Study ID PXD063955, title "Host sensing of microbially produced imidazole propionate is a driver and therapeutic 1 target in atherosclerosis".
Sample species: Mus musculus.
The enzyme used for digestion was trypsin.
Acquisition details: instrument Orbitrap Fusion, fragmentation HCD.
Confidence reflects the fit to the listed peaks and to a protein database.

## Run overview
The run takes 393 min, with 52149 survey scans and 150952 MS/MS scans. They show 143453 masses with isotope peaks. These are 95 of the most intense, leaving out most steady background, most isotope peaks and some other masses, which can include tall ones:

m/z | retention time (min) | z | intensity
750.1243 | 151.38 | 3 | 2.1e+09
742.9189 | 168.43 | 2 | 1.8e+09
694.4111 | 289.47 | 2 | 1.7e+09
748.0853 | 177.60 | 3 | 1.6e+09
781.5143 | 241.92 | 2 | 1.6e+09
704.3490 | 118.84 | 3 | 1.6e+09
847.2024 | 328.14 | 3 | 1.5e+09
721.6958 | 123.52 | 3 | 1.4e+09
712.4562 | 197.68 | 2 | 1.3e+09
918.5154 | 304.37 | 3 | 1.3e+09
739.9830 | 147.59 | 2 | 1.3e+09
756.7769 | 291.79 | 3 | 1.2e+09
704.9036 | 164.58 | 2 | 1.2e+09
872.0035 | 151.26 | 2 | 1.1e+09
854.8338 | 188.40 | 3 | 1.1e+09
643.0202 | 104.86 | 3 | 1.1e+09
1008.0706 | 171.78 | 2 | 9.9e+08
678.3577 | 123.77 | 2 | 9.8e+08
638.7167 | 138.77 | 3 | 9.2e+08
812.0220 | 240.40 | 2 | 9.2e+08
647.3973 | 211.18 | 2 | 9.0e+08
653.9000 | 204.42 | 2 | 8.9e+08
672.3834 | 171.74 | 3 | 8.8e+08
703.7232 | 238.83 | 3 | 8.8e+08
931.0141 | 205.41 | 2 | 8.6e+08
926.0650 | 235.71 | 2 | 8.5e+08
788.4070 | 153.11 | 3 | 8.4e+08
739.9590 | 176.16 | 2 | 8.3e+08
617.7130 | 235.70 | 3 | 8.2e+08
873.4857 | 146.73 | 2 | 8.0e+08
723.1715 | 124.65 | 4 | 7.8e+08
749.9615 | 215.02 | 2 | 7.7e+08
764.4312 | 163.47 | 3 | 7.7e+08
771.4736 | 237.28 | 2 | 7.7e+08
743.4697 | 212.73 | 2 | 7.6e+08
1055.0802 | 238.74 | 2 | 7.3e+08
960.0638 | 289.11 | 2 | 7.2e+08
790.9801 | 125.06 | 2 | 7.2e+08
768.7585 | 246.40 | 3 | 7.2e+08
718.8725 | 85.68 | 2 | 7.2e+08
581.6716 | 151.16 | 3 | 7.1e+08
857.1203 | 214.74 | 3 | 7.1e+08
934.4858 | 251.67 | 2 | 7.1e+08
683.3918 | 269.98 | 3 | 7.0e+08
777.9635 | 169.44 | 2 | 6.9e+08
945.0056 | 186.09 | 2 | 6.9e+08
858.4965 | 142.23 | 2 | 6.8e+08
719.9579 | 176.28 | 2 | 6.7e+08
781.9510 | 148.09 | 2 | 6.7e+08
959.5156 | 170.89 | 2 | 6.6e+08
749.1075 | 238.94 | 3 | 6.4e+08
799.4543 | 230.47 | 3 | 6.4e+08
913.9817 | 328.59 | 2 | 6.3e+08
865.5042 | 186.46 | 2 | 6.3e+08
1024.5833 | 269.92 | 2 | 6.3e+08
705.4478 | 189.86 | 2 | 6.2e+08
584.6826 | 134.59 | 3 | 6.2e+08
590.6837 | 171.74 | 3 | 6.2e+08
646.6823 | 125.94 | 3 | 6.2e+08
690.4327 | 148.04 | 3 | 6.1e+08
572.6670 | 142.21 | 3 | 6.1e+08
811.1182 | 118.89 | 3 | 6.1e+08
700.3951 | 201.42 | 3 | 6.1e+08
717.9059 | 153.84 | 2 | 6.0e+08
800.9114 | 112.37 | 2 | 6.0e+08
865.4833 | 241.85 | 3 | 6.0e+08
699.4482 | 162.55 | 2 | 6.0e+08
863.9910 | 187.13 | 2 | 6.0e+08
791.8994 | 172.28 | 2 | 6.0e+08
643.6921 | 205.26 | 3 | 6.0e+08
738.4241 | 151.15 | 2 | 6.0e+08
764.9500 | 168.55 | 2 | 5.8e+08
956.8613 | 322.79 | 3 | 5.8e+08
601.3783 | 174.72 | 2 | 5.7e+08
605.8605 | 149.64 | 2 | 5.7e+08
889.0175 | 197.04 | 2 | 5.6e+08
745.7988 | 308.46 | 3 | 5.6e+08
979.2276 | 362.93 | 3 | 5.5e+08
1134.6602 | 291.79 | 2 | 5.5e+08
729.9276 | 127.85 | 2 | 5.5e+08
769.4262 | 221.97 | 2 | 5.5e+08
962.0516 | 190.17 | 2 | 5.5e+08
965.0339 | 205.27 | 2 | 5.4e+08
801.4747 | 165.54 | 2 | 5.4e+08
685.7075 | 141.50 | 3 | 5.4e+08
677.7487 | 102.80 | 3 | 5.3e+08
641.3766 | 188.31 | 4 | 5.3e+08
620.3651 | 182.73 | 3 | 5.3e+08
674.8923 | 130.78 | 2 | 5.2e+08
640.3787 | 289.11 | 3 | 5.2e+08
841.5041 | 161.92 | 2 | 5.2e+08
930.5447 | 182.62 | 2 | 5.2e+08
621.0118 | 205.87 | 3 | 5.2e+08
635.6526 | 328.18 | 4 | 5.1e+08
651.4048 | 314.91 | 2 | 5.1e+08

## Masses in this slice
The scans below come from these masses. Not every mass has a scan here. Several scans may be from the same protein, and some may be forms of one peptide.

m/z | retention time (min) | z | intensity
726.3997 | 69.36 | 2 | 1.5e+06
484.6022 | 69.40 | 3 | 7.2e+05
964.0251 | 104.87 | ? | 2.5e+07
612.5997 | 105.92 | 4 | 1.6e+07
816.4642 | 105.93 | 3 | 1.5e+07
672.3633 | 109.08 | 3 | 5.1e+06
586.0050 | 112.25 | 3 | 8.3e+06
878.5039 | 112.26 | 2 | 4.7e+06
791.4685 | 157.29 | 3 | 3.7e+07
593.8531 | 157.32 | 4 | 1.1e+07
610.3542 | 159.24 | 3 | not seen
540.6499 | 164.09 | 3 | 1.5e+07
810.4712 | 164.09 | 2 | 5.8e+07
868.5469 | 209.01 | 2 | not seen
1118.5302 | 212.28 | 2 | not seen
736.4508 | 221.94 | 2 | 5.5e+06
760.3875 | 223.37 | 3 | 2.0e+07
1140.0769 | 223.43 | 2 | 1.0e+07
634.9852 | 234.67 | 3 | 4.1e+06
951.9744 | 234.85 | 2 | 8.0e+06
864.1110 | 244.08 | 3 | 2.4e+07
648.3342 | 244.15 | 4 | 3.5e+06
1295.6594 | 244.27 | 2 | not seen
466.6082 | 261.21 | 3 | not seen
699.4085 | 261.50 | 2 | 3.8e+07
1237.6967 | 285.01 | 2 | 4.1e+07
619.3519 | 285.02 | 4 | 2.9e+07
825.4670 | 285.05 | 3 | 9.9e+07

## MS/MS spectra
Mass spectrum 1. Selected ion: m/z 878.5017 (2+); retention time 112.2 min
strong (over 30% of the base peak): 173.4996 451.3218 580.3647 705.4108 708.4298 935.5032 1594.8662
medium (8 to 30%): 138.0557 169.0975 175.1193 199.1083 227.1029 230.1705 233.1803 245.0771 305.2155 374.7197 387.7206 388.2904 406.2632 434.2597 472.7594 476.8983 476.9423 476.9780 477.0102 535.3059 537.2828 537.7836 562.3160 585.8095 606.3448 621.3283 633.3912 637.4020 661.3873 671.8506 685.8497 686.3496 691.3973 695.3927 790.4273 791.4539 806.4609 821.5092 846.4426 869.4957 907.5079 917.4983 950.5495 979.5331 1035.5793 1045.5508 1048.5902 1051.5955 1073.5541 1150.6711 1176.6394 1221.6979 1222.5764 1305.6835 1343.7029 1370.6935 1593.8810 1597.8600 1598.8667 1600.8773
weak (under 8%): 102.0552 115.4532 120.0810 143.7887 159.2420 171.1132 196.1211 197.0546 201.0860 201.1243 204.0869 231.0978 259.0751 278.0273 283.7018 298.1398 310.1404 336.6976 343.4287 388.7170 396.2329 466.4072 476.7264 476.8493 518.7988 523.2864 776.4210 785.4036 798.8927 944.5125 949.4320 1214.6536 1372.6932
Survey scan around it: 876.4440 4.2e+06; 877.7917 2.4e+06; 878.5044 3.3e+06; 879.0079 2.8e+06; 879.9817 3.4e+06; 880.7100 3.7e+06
Candidate sequences:
1) (tmtpro)-TEAVTEIQEK(tmtpro) [0.99]
Protein: Nucleolar RNA helicase 2 (Ddx21, Q9JIK5)
Fragment assignments: 451.3218: y_1; 580.3647: y_2; 708.4298: y_3; 821.5092: y_4; 950.5495: y_5; 1051.5955: y_6; 1150.6711: y_7; 1221.6979: y_8; 406.2632: b_1; 535.3059: b_2; 606.3448: b_3; 705.4108: b_4; 806.4609: b_5; 935.5032: b_6; 1048.5902: b_7; 1176.6394: b_8; 1305.6835: b_9; 691.3973: y_3-NH3; 917.4983: b_6-H2O; 907.5079: a_6; 869.4957: p-H2O++; 102.0552: immonium E; 305.2155: whole tag
Likely interfering peptide: (tmtpro)-RGEEPAEPAEPEPTEAWK(tmtpro), 3+, precursor 877.79. Ions: 637.4020: y_2; 776.4210: b_4; 944.5125: b_6; 1035.5793: y_6; 1073.5541: b_7; 1370.6935: b_10

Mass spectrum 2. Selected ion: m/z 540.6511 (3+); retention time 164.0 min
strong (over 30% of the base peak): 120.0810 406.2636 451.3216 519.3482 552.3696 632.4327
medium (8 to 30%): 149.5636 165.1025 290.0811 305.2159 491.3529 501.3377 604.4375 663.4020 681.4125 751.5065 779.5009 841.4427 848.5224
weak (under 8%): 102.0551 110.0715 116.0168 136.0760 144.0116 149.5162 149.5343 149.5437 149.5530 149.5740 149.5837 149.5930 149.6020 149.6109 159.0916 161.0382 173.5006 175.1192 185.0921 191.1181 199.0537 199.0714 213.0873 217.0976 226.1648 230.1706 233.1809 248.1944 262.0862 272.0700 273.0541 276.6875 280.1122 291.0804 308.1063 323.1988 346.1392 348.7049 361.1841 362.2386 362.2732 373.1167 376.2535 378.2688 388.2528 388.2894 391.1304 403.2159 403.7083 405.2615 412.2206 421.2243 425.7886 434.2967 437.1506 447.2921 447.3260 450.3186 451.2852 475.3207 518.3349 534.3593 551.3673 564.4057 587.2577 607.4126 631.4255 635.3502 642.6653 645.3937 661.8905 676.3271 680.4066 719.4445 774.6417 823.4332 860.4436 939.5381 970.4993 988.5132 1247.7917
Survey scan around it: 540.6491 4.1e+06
Candidate sequences:
1) (tmtpro)-TIIFC(cam)ETK(tmtpro) [0.99]
Protein: Nucleolar RNA helicase 2 (Ddx21, Q9JIK5)
Fragment assignments: 451.3216: y_1; 226.1648: y_1++; 552.3696: y_2; 276.6875: y_2++; 681.4125: y_3; 841.4427: y_4; 421.2243: y_4++; 988.5132: y_5; 406.2636: b_1; 519.3482: b_2; 632.4327: b_3; 779.5009: b_4; 939.5381: b_5; 434.2967: y_1-NH3; 534.3593: y_2-H2O; 663.4020: y_3-H2O; 823.4332: y_4-H2O; 412.2206: y_4-H2O++; 970.4993: y_5-H2O; 501.3377: b_2-H2O; 378.2688: a_1; 491.3529: a_2; 604.4375: a_3; 751.5065: a_4; 262.0862: int. C(cam)E-CO; 272.0700: int. C(cam)E-H2O; 280.1122: int. FC(cam)-CO; 290.0811: int. C(cam)E; 308.1063: int. FC(cam); 373.1167: int. C(cam)ET-H2O; 391.1304: int. C(cam)ET; 437.1506: int. FC(cam)E; 102.0551: immonium E; 120.0810: immonium F; 305.2159: whole tag

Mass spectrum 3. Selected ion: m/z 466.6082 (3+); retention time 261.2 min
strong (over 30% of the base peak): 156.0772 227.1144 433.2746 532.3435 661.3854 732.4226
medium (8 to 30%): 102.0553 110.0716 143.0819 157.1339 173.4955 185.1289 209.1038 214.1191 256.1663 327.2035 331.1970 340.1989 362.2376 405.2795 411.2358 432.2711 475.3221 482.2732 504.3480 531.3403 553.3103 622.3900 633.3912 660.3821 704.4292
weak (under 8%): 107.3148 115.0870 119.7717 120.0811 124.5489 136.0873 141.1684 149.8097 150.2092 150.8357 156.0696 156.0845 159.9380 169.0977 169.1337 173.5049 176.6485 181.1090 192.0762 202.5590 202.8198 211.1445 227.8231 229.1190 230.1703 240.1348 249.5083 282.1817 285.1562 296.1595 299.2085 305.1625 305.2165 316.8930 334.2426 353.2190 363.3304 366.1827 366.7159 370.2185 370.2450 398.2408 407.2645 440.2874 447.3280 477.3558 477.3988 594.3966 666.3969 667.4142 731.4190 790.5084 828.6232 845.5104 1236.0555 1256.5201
Candidate sequences:
1) (tmtpro)-GAVEALAAALAH [0.99]
Protein: Nucleolar RNA helicase 2 (Ddx21, Q9JIK5)
Fragment assignments: 156.0772: y_1; 227.1144: y_2; 340.1989: y_3; 411.2358: y_4; 482.2732: y_5; 553.3103: y_6; 666.3969: y_7; 362.2376: b_1; 433.2746: b_2; 532.3435: b_3; 661.3854: b_4; 732.4226: b_5; 845.5104: b_6; 209.1038: y_2-H2O; 334.2426: a_1; 405.2795: a_2; 504.3480: a_3; 633.3912: a_4; 704.4292: a_5; 115.0870: int. AA-CO; 143.0819: int. AA; 157.1339: int. AL-CO; 185.1289: int. AL; 214.1191: int. AAA; 229.1190: int. VE; 256.1663: int. ALA; 327.2035: int. ALAA; 102.0553: immonium E; 110.0716: immonium H; 305.2165: whole tag

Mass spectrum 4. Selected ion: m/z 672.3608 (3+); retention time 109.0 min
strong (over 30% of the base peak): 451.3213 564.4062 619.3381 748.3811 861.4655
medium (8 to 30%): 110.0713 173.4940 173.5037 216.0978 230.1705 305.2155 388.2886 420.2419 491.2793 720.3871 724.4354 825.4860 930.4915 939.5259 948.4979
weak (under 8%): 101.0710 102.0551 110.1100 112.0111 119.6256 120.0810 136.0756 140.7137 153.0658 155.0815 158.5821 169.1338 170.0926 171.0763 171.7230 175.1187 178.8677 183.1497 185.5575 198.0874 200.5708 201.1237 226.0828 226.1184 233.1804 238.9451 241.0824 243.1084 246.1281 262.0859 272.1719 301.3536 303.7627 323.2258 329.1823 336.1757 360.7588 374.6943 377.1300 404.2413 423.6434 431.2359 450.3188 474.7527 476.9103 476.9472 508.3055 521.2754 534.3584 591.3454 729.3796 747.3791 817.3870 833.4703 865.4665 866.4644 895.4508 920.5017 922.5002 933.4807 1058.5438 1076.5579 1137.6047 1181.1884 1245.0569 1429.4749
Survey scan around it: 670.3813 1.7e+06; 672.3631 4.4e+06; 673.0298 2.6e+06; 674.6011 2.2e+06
Candidate sequences:
1) (tmtpro)-DAQELSQNTC(cam)IK(tmtpro) [0.99]
Protein: Nucleolar RNA helicase 2 (Ddx21, Q9JIK5)
Fragment assignments: 451.3213: y_1; 564.4062: y_2; 724.4354: y_3; 825.4860: y_4; 939.5259: y_5; 420.2419: b_1; 491.2793: b_2; 619.3381: b_3; 748.3811: b_4; 861.4655: b_5; 948.4979: b_6; 1076.5579: b_7; 404.2413: y_4-H2O++; 922.5002: y_5-NH3; 930.4915: b_6-H2O; 1058.5438: b_7-H2O; 591.3454: a_3; 720.3871: a_4; 833.4703: a_5; 920.5017: a_6; 198.0874: int. SQ-H2O; 201.1237: int. LS; 216.0978: int. SQ; 243.1084: int. QN; 262.0859: int. TC(cam); 329.1823: int. LSQ; 101.0710: immonium Q; 102.0551: immonium E; 305.2155: whole tag

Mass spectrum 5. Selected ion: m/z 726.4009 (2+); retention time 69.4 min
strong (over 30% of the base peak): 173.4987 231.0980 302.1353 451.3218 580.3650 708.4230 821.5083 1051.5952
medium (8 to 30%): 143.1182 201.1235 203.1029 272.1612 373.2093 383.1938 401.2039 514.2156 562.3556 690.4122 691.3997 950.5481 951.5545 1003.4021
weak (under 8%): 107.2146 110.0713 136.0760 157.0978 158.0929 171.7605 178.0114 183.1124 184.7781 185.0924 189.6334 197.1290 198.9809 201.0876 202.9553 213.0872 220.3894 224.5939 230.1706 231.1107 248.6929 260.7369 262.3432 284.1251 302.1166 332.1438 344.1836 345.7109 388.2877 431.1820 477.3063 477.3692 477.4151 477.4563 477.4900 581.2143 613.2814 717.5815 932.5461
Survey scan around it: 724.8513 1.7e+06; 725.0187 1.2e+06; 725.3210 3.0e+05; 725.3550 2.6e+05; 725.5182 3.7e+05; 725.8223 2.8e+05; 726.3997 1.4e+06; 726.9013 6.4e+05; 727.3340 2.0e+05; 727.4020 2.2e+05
Compared with scan 1, this peptide measures about 304.20 Da lighter. The peaks in common include scan 1's y_1, y_2, y_3, y_4, y_5 and y_6. Moved by the same mass: scan 1's b_2 to 231.0980, b_3 to 302.1353, b_4 to 401.2039.
Candidate sequences:
1) TEAVTEIQEK(tmtpro) [0.99]
Protein: Nucleolar RNA helicase 2 (Ddx21, Q9JIK5)
Fragment assignments: 451.3218: y_1; 580.3650: y_2; 708.4230: y_3; 821.5083: y_4; 950.5481: y_5; 1051.5952: y_6; 231.0980: b_2; 302.1353: b_3; 401.2039: b_4; 562.3556: y_2-H2O; 690.4122: y_3-H2O; 691.3997: y_3-NH3; 932.5461: y_5-H2O; 213.0872: b_2-H2O; 284.1251: b_3-H2O; 383.1938: b_4-H2O; 613.2814: b_6-H2O; 203.1029: a_2; 373.2093: a_4; 183.1124: int. VT-H2O; 201.0876: int. EA; 201.1235: int. VT; 272.1612: int. AVT; 344.1836: int. TEI; 951.5545: y_5 isotope

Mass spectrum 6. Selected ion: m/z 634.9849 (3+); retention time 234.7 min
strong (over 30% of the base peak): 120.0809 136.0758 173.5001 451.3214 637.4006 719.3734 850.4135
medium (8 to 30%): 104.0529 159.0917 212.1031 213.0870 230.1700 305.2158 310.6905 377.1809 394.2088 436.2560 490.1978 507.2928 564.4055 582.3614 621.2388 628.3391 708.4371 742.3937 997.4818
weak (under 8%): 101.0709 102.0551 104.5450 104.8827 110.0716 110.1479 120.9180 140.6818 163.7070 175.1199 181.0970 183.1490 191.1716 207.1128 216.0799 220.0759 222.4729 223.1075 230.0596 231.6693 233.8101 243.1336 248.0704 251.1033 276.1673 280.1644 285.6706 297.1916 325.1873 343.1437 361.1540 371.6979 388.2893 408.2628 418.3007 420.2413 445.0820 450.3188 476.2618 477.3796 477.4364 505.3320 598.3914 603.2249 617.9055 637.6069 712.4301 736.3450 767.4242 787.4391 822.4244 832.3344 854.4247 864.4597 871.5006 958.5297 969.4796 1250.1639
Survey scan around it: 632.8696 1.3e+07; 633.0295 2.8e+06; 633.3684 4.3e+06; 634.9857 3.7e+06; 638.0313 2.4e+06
Candidate sequences:
1) C(cam)SIEMPNISYAWK(tmtpro) [0.99]
Protein: Nucleolar RNA helicase 2 (Ddx21, Q9JIK5)
Fragment assignments: 451.3214: y_1; 637.4006: y_2; 708.4371: y_3; 871.5006: y_4; 436.2560: y_4++; 958.5297: y_5; 248.0704: b_2; 361.1540: b_3; 490.1978: b_4; 621.2388: b_5; 832.3344: b_7; 310.6905: y_2-NH3++; 230.0596: b_2-H2O; 343.1437: b_3-H2O; 603.2249: b_5-H2O; 220.0759: a_2; 212.1031: int. PN; 223.1075: int. SY-CO; 243.1336: int. IE; 251.1033: int. SY; 325.1873: int. PNI; 102.0551: immonium E; 104.0529: immonium M; 136.0758: immonium Y; 159.0917: immonium W; 305.2158: whole tag

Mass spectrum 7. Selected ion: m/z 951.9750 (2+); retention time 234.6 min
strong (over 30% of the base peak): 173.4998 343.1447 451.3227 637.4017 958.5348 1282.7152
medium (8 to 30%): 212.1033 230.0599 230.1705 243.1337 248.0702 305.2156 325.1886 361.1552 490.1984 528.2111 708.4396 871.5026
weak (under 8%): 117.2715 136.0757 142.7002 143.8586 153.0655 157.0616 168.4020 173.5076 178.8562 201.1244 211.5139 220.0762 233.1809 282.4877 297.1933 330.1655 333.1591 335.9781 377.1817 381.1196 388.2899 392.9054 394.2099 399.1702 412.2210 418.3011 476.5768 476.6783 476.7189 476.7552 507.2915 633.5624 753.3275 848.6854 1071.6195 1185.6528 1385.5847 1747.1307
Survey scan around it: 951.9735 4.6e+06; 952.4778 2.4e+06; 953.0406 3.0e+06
The same neutral mass as scan 6, at another charge and at about the same time. Recurring here: scan 6's b_2, b_3, b_4, y_1, y_2, y_3, y_4 and y_5.
Candidate sequences:
1) C(cam)SIEMPNISYAWK(tmtpro) [0.99]
Protein: Nucleolar RNA helicase 2 (Ddx21, Q9JIK5)
Fragment assignments: 451.3227: y_1; 637.4017: y_2; 708.4396: y_3; 871.5026: y_4; 958.5348: y_5; 1071.6195: y_6; 1185.6528: y_7; 1282.7152: y_8; 248.0702: b_2; 361.1552: b_3; 490.1984: b_4; 230.0599: b_2-H2O; 343.1447: b_3-H2O; 220.0762: a_2; 333.1591: a_3; 201.1244: int. SI; 212.1033: int. PN; 243.1337: int. IE; 325.1886: int. PNI; 330.1655: int. SIE; 412.2210: int. PNIS; 136.0757: immonium Y; 305.2156: whole tag

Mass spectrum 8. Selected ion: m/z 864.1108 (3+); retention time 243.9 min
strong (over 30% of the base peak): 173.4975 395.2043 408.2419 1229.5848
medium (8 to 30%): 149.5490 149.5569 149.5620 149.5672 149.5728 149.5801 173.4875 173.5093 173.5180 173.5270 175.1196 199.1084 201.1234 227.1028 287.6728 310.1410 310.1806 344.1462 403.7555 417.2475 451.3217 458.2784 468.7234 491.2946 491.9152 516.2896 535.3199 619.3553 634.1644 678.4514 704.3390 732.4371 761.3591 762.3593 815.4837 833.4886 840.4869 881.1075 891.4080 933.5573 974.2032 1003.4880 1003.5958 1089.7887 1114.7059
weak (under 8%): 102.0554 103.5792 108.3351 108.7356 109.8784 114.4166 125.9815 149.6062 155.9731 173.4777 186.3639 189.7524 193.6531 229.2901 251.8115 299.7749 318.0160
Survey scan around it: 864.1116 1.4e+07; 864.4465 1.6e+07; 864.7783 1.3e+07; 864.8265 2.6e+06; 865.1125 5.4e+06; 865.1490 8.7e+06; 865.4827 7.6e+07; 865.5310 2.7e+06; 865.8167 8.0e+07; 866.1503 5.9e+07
Candidate sequences:
1) (tmtpro)-WQLTVATEQPELEGPPDGYR [0.99]
Protein: Nucleolar RNA helicase 2 (Ddx21, Q9JIK5)
Fragment assignments: 175.1196: y_1; 395.2043: y_3; 704.3390: y_6; 761.3591: y_7; 1003.4880: y_9; 1229.5848: y_11; 491.2946: b_1; 619.3553: b_2; 732.4371: b_3; 833.4886: b_4; 1003.5958: b_6; 815.4837: b_4-H2O; 310.1410: int. PPD; 102.0554: immonium E

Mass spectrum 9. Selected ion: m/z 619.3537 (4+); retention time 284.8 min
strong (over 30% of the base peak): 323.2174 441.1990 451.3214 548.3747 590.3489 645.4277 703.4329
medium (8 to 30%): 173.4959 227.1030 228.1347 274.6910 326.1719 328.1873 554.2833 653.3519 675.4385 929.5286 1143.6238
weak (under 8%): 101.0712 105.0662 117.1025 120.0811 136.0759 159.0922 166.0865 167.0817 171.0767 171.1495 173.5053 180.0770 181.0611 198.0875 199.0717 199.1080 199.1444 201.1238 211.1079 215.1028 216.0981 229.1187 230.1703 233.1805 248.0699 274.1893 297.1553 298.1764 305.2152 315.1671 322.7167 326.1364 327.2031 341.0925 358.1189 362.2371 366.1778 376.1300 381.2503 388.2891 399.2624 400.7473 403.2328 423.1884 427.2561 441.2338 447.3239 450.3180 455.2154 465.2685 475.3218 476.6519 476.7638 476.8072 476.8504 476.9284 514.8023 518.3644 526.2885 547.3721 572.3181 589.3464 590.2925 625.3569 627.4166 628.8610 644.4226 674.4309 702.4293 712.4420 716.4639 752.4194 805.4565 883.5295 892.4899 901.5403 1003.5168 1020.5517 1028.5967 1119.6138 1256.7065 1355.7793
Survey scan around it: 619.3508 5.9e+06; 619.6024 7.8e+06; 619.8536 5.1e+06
Candidate sequences:
1) (tmtpro)-GLDIPEVDLVVQSC(cam)PPK(tmtpro) [0.99]
Protein: Nucleolar RNA helicase 2 (Ddx21, Q9JIK5)
Fragment assignments: 451.3214: y_1; 548.3747: y_2; 274.6910: y_2++; 645.4277: y_3; 323.2174: y_3++; 805.4565: y_4; 403.2328: y_4++; 892.4899: y_5; 1020.5517: y_6; 1119.6138: y_7; 362.2371: b_1; 475.3218: b_2; 590.3489: b_3; 703.4329: b_4; 929.5286: b_6; 1028.5967: b_7; 1143.6238: b_8; 1256.7065: b_9; 1355.7793: b_10; 627.4166: y_3-H2O; 1003.5168: y_6-NH3; 447.3239: a_2; 675.4385: a_4; 901.5403: a_6; 171.1495: int. VV-CO; 198.0875: int. QS-H2O; 199.1080: int. PE-CO; 199.1444: int. VV; 201.1238: int. LD-CO; 215.1028: int. VD; 216.0981: int. QS; 227.1030: int. PE; 228.1347: int. VQ; 229.1187: int. LD; 248.0699: int. SC(cam); 297.1553: int. VQS-H2O; 315.1671: int. VQS; 326.1719: int. DIP; 327.2031: int. VVQ; 328.1873: int. VDL; 358.1189: int. QSC(cam)-H2O; 376.1300: int. QSC(cam); 427.2561: int. VDLV; 441.1990: int. PEVD; 455.2154: int. DIPE; 554.2833: int. PEVDL; 653.3519: int. PEVDLV; 101.0712: immonium Q; 305.2152: whole tag

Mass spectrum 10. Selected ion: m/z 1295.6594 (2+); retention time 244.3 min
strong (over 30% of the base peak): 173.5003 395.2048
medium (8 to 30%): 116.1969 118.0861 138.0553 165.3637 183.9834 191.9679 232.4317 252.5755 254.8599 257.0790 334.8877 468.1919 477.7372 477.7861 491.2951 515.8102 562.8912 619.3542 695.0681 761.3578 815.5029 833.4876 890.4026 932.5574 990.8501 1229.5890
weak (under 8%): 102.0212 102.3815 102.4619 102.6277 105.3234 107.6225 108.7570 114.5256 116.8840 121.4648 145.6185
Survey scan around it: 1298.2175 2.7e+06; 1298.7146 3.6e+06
The same neutral mass as scan 8, in a different charge state and at about the same time. Shared peaks include scan 8's b_1, b_2, b_4, y_3, y_7 and y_11.
Candidate sequences:
1) (tmtpro)-WQLTVATEQPELEGPPDGYR [0.90]
Protein: Nucleolar RNA helicase 2 (Ddx21, Q9JIK5)
Fragment assignments: 395.2048: y_3; 761.3578: y_7; 890.4026: y_8; 1229.5890: y_11; 491.2951: b_1; 619.3542: b_2; 833.4876: b_4; 932.5574: b_5

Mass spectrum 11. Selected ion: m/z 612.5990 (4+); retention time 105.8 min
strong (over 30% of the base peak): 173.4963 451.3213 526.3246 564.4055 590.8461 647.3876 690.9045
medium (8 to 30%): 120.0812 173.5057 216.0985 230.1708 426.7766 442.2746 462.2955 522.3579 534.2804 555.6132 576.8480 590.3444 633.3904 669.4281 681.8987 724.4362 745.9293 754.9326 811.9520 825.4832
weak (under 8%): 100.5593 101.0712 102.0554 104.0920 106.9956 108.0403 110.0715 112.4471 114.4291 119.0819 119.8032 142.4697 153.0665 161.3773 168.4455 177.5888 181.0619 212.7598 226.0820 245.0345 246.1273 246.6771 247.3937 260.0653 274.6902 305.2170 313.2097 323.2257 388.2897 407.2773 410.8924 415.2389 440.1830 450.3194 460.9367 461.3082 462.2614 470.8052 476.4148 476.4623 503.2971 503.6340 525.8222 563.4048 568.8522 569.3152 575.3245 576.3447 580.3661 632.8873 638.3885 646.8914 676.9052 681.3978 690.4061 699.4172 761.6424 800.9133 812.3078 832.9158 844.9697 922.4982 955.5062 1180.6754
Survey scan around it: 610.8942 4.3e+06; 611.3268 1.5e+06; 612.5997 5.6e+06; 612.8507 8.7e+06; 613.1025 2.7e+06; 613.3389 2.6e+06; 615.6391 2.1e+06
Against scan 4, the neutral mass is about 432.31 Da heavier. The peaks in common include scan 4's y_1, y_2, y_3 and y_4. Moved by the same mass: scan 4's b_4 to 1180.6754 (b_5 here).
Candidate sequences:
1) (tmtpro)-K(tmtpro)DAQELSQNTC(cam)IK(tmtpro) [0.99]
Protein: Nucleolar RNA helicase 2 (Ddx21, Q9JIK5)
Fragment assignments: 451.3213: y_1; 564.4055: y_2; 724.4362: y_3; 825.4832: y_4; 426.7766: b_2++; 462.2955: b_3++; 526.3246: b_4++; 1180.6754: b_5; 590.8461: b_5++; 647.3876: b_6++; 690.9045: b_7++; 754.9326: b_8++; 811.9520: b_9++; 922.4982: y_5-NH3; 638.3885: b_6-H2O++; 681.8987: b_7-H2O++; 745.9293: b_8-H2O++; 216.0985: int. SQ; 101.0712: immonium Q; 102.0554: immonium E; 305.2170: whole tag

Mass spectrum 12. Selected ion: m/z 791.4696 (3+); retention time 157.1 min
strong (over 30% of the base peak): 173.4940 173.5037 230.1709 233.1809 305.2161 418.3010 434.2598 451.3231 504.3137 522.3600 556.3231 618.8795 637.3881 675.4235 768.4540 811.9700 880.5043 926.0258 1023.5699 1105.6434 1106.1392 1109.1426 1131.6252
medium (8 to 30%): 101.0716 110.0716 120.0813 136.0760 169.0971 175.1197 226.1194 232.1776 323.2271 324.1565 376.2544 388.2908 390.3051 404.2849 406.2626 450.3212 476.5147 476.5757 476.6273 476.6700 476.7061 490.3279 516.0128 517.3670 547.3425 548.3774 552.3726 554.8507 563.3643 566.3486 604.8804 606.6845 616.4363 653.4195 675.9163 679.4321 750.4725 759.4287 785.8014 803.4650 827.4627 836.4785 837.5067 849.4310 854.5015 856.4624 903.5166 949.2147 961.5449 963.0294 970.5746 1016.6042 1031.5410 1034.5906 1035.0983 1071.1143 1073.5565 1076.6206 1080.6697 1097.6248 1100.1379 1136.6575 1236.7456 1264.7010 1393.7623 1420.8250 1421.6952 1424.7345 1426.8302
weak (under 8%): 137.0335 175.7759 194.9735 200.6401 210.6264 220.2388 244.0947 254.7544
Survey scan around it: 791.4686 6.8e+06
Candidate sequences:
1) (tmtpro)-ELK(tmtpro)EQLGESIDAK(tmtpro) [0.99]
Protein: Nucleolar RNA helicase 2 (Ddx21, Q9JIK5)
Fragment assignments: 451.3231: y_1; 522.3600: y_2; 637.3881: y_3; 750.4725: y_4; 837.5067: y_5; 1023.5699: y_7; 1136.6575: y_8; 1393.7623: y_10; 434.2598: b_1; 547.3425: b_2; 490.3279: b_3++; 554.8507: b_4++; 1236.7456: b_5; 618.8795: b_5++; 675.4235: b_6++; 768.4540: b_8++; 811.9700: b_9++; 926.0258: b_11++; 961.5449: b_12++; 803.4650: b_9-NH3++; 406.2626: a_1; 785.8014: p-NH3+++; 101.0716: immonium Q; 305.2161: whole tag

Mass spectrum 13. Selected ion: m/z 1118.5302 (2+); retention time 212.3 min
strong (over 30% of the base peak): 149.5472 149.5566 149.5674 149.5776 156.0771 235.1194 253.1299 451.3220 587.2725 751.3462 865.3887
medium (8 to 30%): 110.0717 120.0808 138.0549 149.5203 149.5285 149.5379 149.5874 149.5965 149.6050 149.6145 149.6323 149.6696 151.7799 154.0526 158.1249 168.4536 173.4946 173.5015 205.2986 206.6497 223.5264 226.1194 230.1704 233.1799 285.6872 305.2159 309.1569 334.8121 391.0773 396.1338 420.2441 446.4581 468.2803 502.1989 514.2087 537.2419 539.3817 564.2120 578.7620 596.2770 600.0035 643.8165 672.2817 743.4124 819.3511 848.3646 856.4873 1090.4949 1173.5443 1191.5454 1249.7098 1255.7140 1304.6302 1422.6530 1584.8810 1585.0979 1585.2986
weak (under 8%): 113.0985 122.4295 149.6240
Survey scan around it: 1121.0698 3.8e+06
Candidate sequences:
1) (tmtpro)-DSEDNPQTLLFSATC(cam)PH [0.99]
Protein: Nucleolar RNA helicase 2 (Ddx21, Q9JIK5)
Fragment assignments: 156.0771: y_1; 253.1299: y_2; 514.2087: y_4; 672.2817: y_6; 819.3511: y_7; 420.2441: b_1; 751.3462: b_4; 865.3887: b_5; 1090.4949: b_7; 1191.5454: b_8; 1304.6302: b_9; 235.1194: y_2-H2O; 848.3646: b_5-NH3; 1173.5443: b_8-H2O; 110.0717: immonium H; 120.0808: immonium F; 305.2159: whole tag

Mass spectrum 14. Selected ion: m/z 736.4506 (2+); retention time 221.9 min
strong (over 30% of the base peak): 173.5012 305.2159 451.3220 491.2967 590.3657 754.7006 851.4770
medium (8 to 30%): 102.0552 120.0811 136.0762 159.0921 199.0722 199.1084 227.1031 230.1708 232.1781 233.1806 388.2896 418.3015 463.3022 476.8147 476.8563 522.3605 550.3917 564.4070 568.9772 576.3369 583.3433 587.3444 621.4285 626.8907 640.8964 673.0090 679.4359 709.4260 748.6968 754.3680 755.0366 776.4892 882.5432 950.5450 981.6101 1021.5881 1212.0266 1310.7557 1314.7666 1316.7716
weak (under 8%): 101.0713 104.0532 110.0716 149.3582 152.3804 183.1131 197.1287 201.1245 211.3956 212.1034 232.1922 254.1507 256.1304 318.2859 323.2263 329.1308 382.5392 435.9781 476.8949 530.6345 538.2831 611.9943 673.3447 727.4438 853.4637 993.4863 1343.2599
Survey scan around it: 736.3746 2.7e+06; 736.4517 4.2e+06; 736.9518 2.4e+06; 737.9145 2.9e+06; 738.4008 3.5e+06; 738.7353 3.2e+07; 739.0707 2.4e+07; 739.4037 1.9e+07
Candidate sequences:
1) (tmtpro)-WVFNVAK(tmtpro) [0.95]
Protein: Nucleolar RNA helicase 2 (Ddx21, Q9JIK5)
Fragment assignments: 451.3220: y_1; 522.3605: y_2; 621.4285: y_3; 882.5432: y_5; 981.6101: y_6; 491.2967: b_1; 590.3657: b_2; 851.4770: b_4; 950.5450: b_5; 1021.5881: b_6; 463.3022: a_1; 727.4438: p-H2O++; 120.0811: immonium F; 159.0921: immonium W; 305.2159: whole tag

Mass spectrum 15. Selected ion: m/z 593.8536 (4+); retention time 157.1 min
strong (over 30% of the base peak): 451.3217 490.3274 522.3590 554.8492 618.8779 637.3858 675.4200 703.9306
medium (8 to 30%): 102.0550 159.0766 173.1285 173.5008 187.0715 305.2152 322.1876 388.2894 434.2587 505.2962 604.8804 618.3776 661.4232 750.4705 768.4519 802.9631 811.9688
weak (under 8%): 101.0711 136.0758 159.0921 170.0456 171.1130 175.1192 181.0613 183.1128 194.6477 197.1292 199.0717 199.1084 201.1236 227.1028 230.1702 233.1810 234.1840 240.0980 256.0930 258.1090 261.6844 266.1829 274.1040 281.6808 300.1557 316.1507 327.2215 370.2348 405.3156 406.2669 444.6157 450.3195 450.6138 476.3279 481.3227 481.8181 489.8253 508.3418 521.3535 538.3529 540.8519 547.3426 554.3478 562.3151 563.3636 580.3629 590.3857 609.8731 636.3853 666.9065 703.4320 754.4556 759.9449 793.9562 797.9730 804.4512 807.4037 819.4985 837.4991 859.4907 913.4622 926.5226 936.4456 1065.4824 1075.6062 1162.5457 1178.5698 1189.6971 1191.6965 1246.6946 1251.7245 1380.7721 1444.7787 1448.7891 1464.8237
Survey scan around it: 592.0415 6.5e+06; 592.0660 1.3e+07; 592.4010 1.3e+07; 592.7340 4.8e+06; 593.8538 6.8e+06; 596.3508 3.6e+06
Same neutral mass as scan 12, at another charge and at about the same time. Recurring here: that scan's b_6++, b_8++, b_9++, y_1, y_2, y_3, y_4 and y_5.
Candidate sequences:
1) (tmtpro)-ELK(tmtpro)EQLGESIDAK(tmtpro) [0.99]
Protein: Nucleolar RNA helicase 2 (Ddx21, Q9JIK5)
Fragment assignments: 451.3217: y_1; 522.3590: y_2; 261.6844: y_2++; 637.3858: y_3; 750.4705: y_4; 837.4991: y_5; 434.2587: b_1; 547.3426: b_2; 490.3274: b_3++; 554.8492: b_4++; 618.8779: b_5++; 675.4200: b_6++; 703.9306: b_7++; 768.4519: b_8++; 811.9688: b_9++; 819.4985: y_5-H2O; 1246.6946: y_9-H2O; 481.3227: b_3-H2O++; 481.8181: b_3-NH3++; 609.8731: b_5-H2O++; 666.9065: b_6-NH3++; 759.9449: b_8-NH3++; 802.9631: b_9-H2O++; 406.2669: a_1; 159.0766: int. GE-CO; 171.1130: int. LG; 173.1285: int. SI-CO; 183.1128: int. SI-H2O; 187.0715: int. GE; 201.1236: int. SI; 240.0980: int. EQ-H2O; 256.0930: int. GES-H2O; 258.1090: int. EQ; 274.1040: int. GES; 300.1557: int. LGE; 316.1507: int. SID; 101.0711: immonium Q; 102.0550: immonium E; 305.2152: whole tag

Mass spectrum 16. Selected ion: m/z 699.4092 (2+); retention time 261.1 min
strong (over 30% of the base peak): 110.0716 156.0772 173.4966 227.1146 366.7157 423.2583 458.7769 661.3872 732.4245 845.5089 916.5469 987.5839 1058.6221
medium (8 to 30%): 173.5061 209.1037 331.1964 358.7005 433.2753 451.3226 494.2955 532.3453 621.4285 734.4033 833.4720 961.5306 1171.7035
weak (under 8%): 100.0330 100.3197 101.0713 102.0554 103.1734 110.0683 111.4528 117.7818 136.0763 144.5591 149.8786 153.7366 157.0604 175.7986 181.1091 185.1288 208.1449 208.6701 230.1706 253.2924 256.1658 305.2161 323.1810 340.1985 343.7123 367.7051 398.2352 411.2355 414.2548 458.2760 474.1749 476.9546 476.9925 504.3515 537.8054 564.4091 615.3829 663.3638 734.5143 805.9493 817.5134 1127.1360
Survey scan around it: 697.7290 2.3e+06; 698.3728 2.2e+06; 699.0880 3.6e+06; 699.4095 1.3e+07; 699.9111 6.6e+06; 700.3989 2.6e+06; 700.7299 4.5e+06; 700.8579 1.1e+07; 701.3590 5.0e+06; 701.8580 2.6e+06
Same neutral mass as scan 3, in a different charge state and at about the same time. Shared peaks include scan 3's b_3, b_4, b_5, b_6, y_1, y_2, y_3 and y_4.
Candidate sequences:
1) (tmtpro)-GAVEALAAALAH [0.99]
Protein: Nucleolar RNA helicase 2 (Ddx21, Q9JIK5)
Fragment assignments: 156.0772: y_1; 227.1146: y_2; 340.1985: y_3; 411.2355: y_4; 433.2753: b_2; 532.3453: b_3; 661.3872: b_4; 732.4245: b_5; 845.5089: b_6; 916.5469: b_7; 987.5839: b_8; 1058.6221: b_9; 1171.7035: b_10; 209.1037: y_2-H2O; 504.3515: a_3; 817.5134: a_6; 185.1288: int. AL; 256.1658: int. ALA; 102.0554: immonium E; 110.0716: immonium H; 305.2161: whole tag

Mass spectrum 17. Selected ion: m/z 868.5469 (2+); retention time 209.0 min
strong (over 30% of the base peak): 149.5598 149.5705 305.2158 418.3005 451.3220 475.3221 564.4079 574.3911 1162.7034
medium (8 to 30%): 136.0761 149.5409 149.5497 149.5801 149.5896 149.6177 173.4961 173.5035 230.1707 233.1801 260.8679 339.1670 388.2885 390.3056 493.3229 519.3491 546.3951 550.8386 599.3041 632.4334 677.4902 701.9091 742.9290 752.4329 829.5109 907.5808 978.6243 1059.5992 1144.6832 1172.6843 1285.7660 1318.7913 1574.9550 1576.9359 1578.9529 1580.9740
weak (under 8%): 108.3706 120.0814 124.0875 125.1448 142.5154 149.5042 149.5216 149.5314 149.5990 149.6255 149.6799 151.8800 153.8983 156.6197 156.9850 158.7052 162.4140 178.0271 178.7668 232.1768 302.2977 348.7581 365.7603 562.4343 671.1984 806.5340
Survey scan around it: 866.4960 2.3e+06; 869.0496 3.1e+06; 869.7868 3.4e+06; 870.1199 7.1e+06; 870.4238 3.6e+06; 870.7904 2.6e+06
Candidate sequences:
1) (tmtpro)-IGVPSATEIIK(tmtpro) [0.99]
Protein: Nucleolar RNA helicase 2 (Ddx21, Q9JIK5)
Fragment assignments: 451.3220: y_1; 564.4079: y_2; 677.4902: y_3; 806.5340: y_4; 907.5808: y_5; 978.6243: y_6; 1162.7034: y_8; 1318.7913: y_10; 418.3005: b_1; 475.3221: b_2; 574.3911: b_3; 829.5109: b_6; 1059.5992: b_8; 1172.6843: b_9; 1285.7660: b_10; 1144.6832: y_8-H2O; 390.3056: a_1; 546.3951: a_3; 599.3041: int. PSATEI; 305.2158: whole tag

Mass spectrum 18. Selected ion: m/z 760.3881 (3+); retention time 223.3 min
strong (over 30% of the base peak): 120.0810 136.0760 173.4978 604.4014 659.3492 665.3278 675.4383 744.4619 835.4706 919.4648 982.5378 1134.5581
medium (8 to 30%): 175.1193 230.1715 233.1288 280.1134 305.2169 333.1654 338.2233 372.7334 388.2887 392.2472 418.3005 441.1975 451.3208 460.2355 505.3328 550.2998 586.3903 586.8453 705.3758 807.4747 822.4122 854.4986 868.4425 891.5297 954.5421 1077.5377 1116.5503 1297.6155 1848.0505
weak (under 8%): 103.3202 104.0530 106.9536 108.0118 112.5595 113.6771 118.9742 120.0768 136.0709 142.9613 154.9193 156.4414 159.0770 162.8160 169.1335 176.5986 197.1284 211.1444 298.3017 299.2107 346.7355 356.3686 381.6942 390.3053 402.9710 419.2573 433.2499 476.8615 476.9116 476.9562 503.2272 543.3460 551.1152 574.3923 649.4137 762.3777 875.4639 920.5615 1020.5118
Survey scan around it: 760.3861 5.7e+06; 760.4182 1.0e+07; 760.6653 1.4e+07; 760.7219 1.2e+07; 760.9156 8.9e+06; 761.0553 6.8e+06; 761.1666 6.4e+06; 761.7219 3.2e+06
Candidate sequences:
1) (tmtpro)-LSVAC(cam)FYGGTPYGGQIER [0.99]
Protein: Nucleolar RNA helicase 2 (Ddx21, Q9JIK5)
Fragment assignments: 175.1193: y_1; 659.3492: y_6; 822.4122: y_7; 919.4648: y_8; 460.2355: y_8++; 1020.5118: y_9; 1077.5377: y_10; 1134.5581: y_11; 1297.6155: y_12; 418.3005: b_1; 505.3328: b_2; 604.4014: b_3; 675.4383: b_4; 835.4706: b_5; 982.5378: b_6; 1116.5503: y_11-H2O; 586.3903: b_3-H2O; 390.3053: a_1; 807.4747: a_5; 954.5421: a_6; 159.0770: int. GT; 503.2272: int. PYGGQ; 120.0810: immonium F; 136.0760: immonium Y; 305.2169: whole tag

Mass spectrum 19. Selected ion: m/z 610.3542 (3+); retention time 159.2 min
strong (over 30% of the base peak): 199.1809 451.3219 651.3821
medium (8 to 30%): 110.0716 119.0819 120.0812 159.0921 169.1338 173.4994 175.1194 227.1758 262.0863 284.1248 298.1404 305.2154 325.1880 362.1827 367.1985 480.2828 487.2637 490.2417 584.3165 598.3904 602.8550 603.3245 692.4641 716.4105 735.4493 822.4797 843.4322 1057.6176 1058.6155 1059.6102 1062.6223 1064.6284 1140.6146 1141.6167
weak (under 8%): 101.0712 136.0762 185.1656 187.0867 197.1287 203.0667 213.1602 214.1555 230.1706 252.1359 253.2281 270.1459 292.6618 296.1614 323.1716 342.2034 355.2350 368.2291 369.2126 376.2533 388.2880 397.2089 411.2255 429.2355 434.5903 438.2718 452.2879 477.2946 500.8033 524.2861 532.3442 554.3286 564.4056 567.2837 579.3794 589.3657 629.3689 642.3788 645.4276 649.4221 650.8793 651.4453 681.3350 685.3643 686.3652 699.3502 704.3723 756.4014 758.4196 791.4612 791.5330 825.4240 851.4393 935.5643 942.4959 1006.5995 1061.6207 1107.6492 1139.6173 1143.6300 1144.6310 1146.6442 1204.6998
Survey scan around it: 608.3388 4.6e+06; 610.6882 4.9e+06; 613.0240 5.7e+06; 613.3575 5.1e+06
Candidate sequences:
1) LLDSVPPTAISHFK(tmtpro) [0.99]
Protein: Nucleolar RNA helicase 2 (Ddx21, Q9JIK5)
Fragment assignments: 451.3219: y_1; 598.3904: y_2; 735.4493: y_3; 368.2291: y_3++; 822.4797: y_4; 935.5643: y_5; 1006.5995: y_6; 1107.6492: y_7; 554.3286: y_7++; 1204.6998: y_8; 602.8550: y_8++; 651.3821: y_9++; 227.1758: b_2; 342.2034: b_3; 429.2355: b_4; 642.3788: y_9-H2O++; 411.2255: b_4-H2O; 199.1809: a_2; 252.1359: int. PTA-H2O; 270.1459: int. PTA; 296.1614: int. PPT; 367.1985: int. PPTA; 480.2828: int. PPTAI; 110.0716: immonium H; 120.0812: immonium F; 305.2154: whole tag

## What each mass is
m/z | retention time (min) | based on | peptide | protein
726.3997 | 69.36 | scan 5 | TEAVTEIQEK(tmtpro) | Ddx21
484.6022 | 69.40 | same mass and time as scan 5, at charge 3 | TEAVTEIQEK(tmtpro) | Ddx21
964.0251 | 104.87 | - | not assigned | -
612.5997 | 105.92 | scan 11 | (tmtpro)-K(tmtpro)DAQELSQNTC(cam)IK(tmtpro) | Ddx21
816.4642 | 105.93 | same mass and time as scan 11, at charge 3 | (tmtpro)-K(tmtpro)DAQELSQNTC(cam)IK(tmtpro) | Ddx21
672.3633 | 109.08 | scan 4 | (tmtpro)-DAQELSQNTC(cam)IK(tmtpro) | Ddx21
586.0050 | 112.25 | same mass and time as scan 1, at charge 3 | (tmtpro)-TEAVTEIQEK(tmtpro) | Ddx21
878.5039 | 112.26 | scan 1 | (tmtpro)-TEAVTEIQEK(tmtpro) | Ddx21
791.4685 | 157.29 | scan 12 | (tmtpro)-ELK(tmtpro)EQLGESIDAK(tmtpro) | Ddx21
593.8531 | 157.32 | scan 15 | (tmtpro)-ELK(tmtpro)EQLGESIDAK(tmtpro) | Ddx21
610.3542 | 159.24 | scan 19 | LLDSVPPTAISHFK(tmtpro) | Ddx21
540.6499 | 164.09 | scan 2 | (tmtpro)-TIIFC(cam)ETK(tmtpro) | Ddx21
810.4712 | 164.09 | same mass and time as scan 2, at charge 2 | (tmtpro)-TIIFC(cam)ETK(tmtpro) | Ddx21
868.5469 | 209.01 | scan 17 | (tmtpro)-IGVPSATEIIK(tmtpro) | Ddx21
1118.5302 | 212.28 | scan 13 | (tmtpro)-DSEDNPQTLLFSATC(cam)PH | Ddx21
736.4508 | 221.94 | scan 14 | (tmtpro)-WVFNVAK(tmtpro) | Ddx21
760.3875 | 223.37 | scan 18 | (tmtpro)-LSVAC(cam)FYGGTPYGGQIER | Ddx21
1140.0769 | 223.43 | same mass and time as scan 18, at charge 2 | (tmtpro)-LSVAC(cam)FYGGTPYGGQIER | Ddx21
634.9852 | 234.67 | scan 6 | C(cam)SIEMPNISYAWK(tmtpro) | Ddx21
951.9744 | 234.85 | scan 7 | C(cam)SIEMPNISYAWK(tmtpro) | Ddx21
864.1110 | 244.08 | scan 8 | (tmtpro)-WQLTVATEQPELEGPPDGYR | Ddx21
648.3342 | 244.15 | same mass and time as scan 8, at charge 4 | (tmtpro)-WQLTVATEQPELEGPPDGYR | Ddx21
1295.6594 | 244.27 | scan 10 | (tmtpro)-WQLTVATEQPELEGPPDGYR | Ddx21
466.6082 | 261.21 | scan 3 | (tmtpro)-GAVEALAAALAH | Ddx21
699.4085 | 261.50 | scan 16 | (tmtpro)-GAVEALAAALAH | Ddx21
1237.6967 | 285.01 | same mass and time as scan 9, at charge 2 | (tmtpro)-GLDIPEVDLVVQSC(cam)PPK(tmtpro) | Ddx21
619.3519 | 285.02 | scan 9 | (tmtpro)-GLDIPEVDLVVQSC(cam)PPK(tmtpro) | Ddx21
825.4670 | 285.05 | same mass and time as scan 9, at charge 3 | (tmtpro)-GLDIPEVDLVVQSC(cam)PPK(tmtpro) | Ddx21

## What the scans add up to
- Scans 1, 2, 3, 4, 5, 6, 7, 8, 9, 10, 11, 12, 13, 14, 15, 16, 17, 18 and 19: 14 peptides of Nucleolar RNA helicase 2 (Ddx21, Q9JIK5). These scans cover residues 359-376, 436-459, 513-533, 572-588, 635-645, 654-667, 678-689, 715-740, 759-768 and 775-794 of its 851 residues.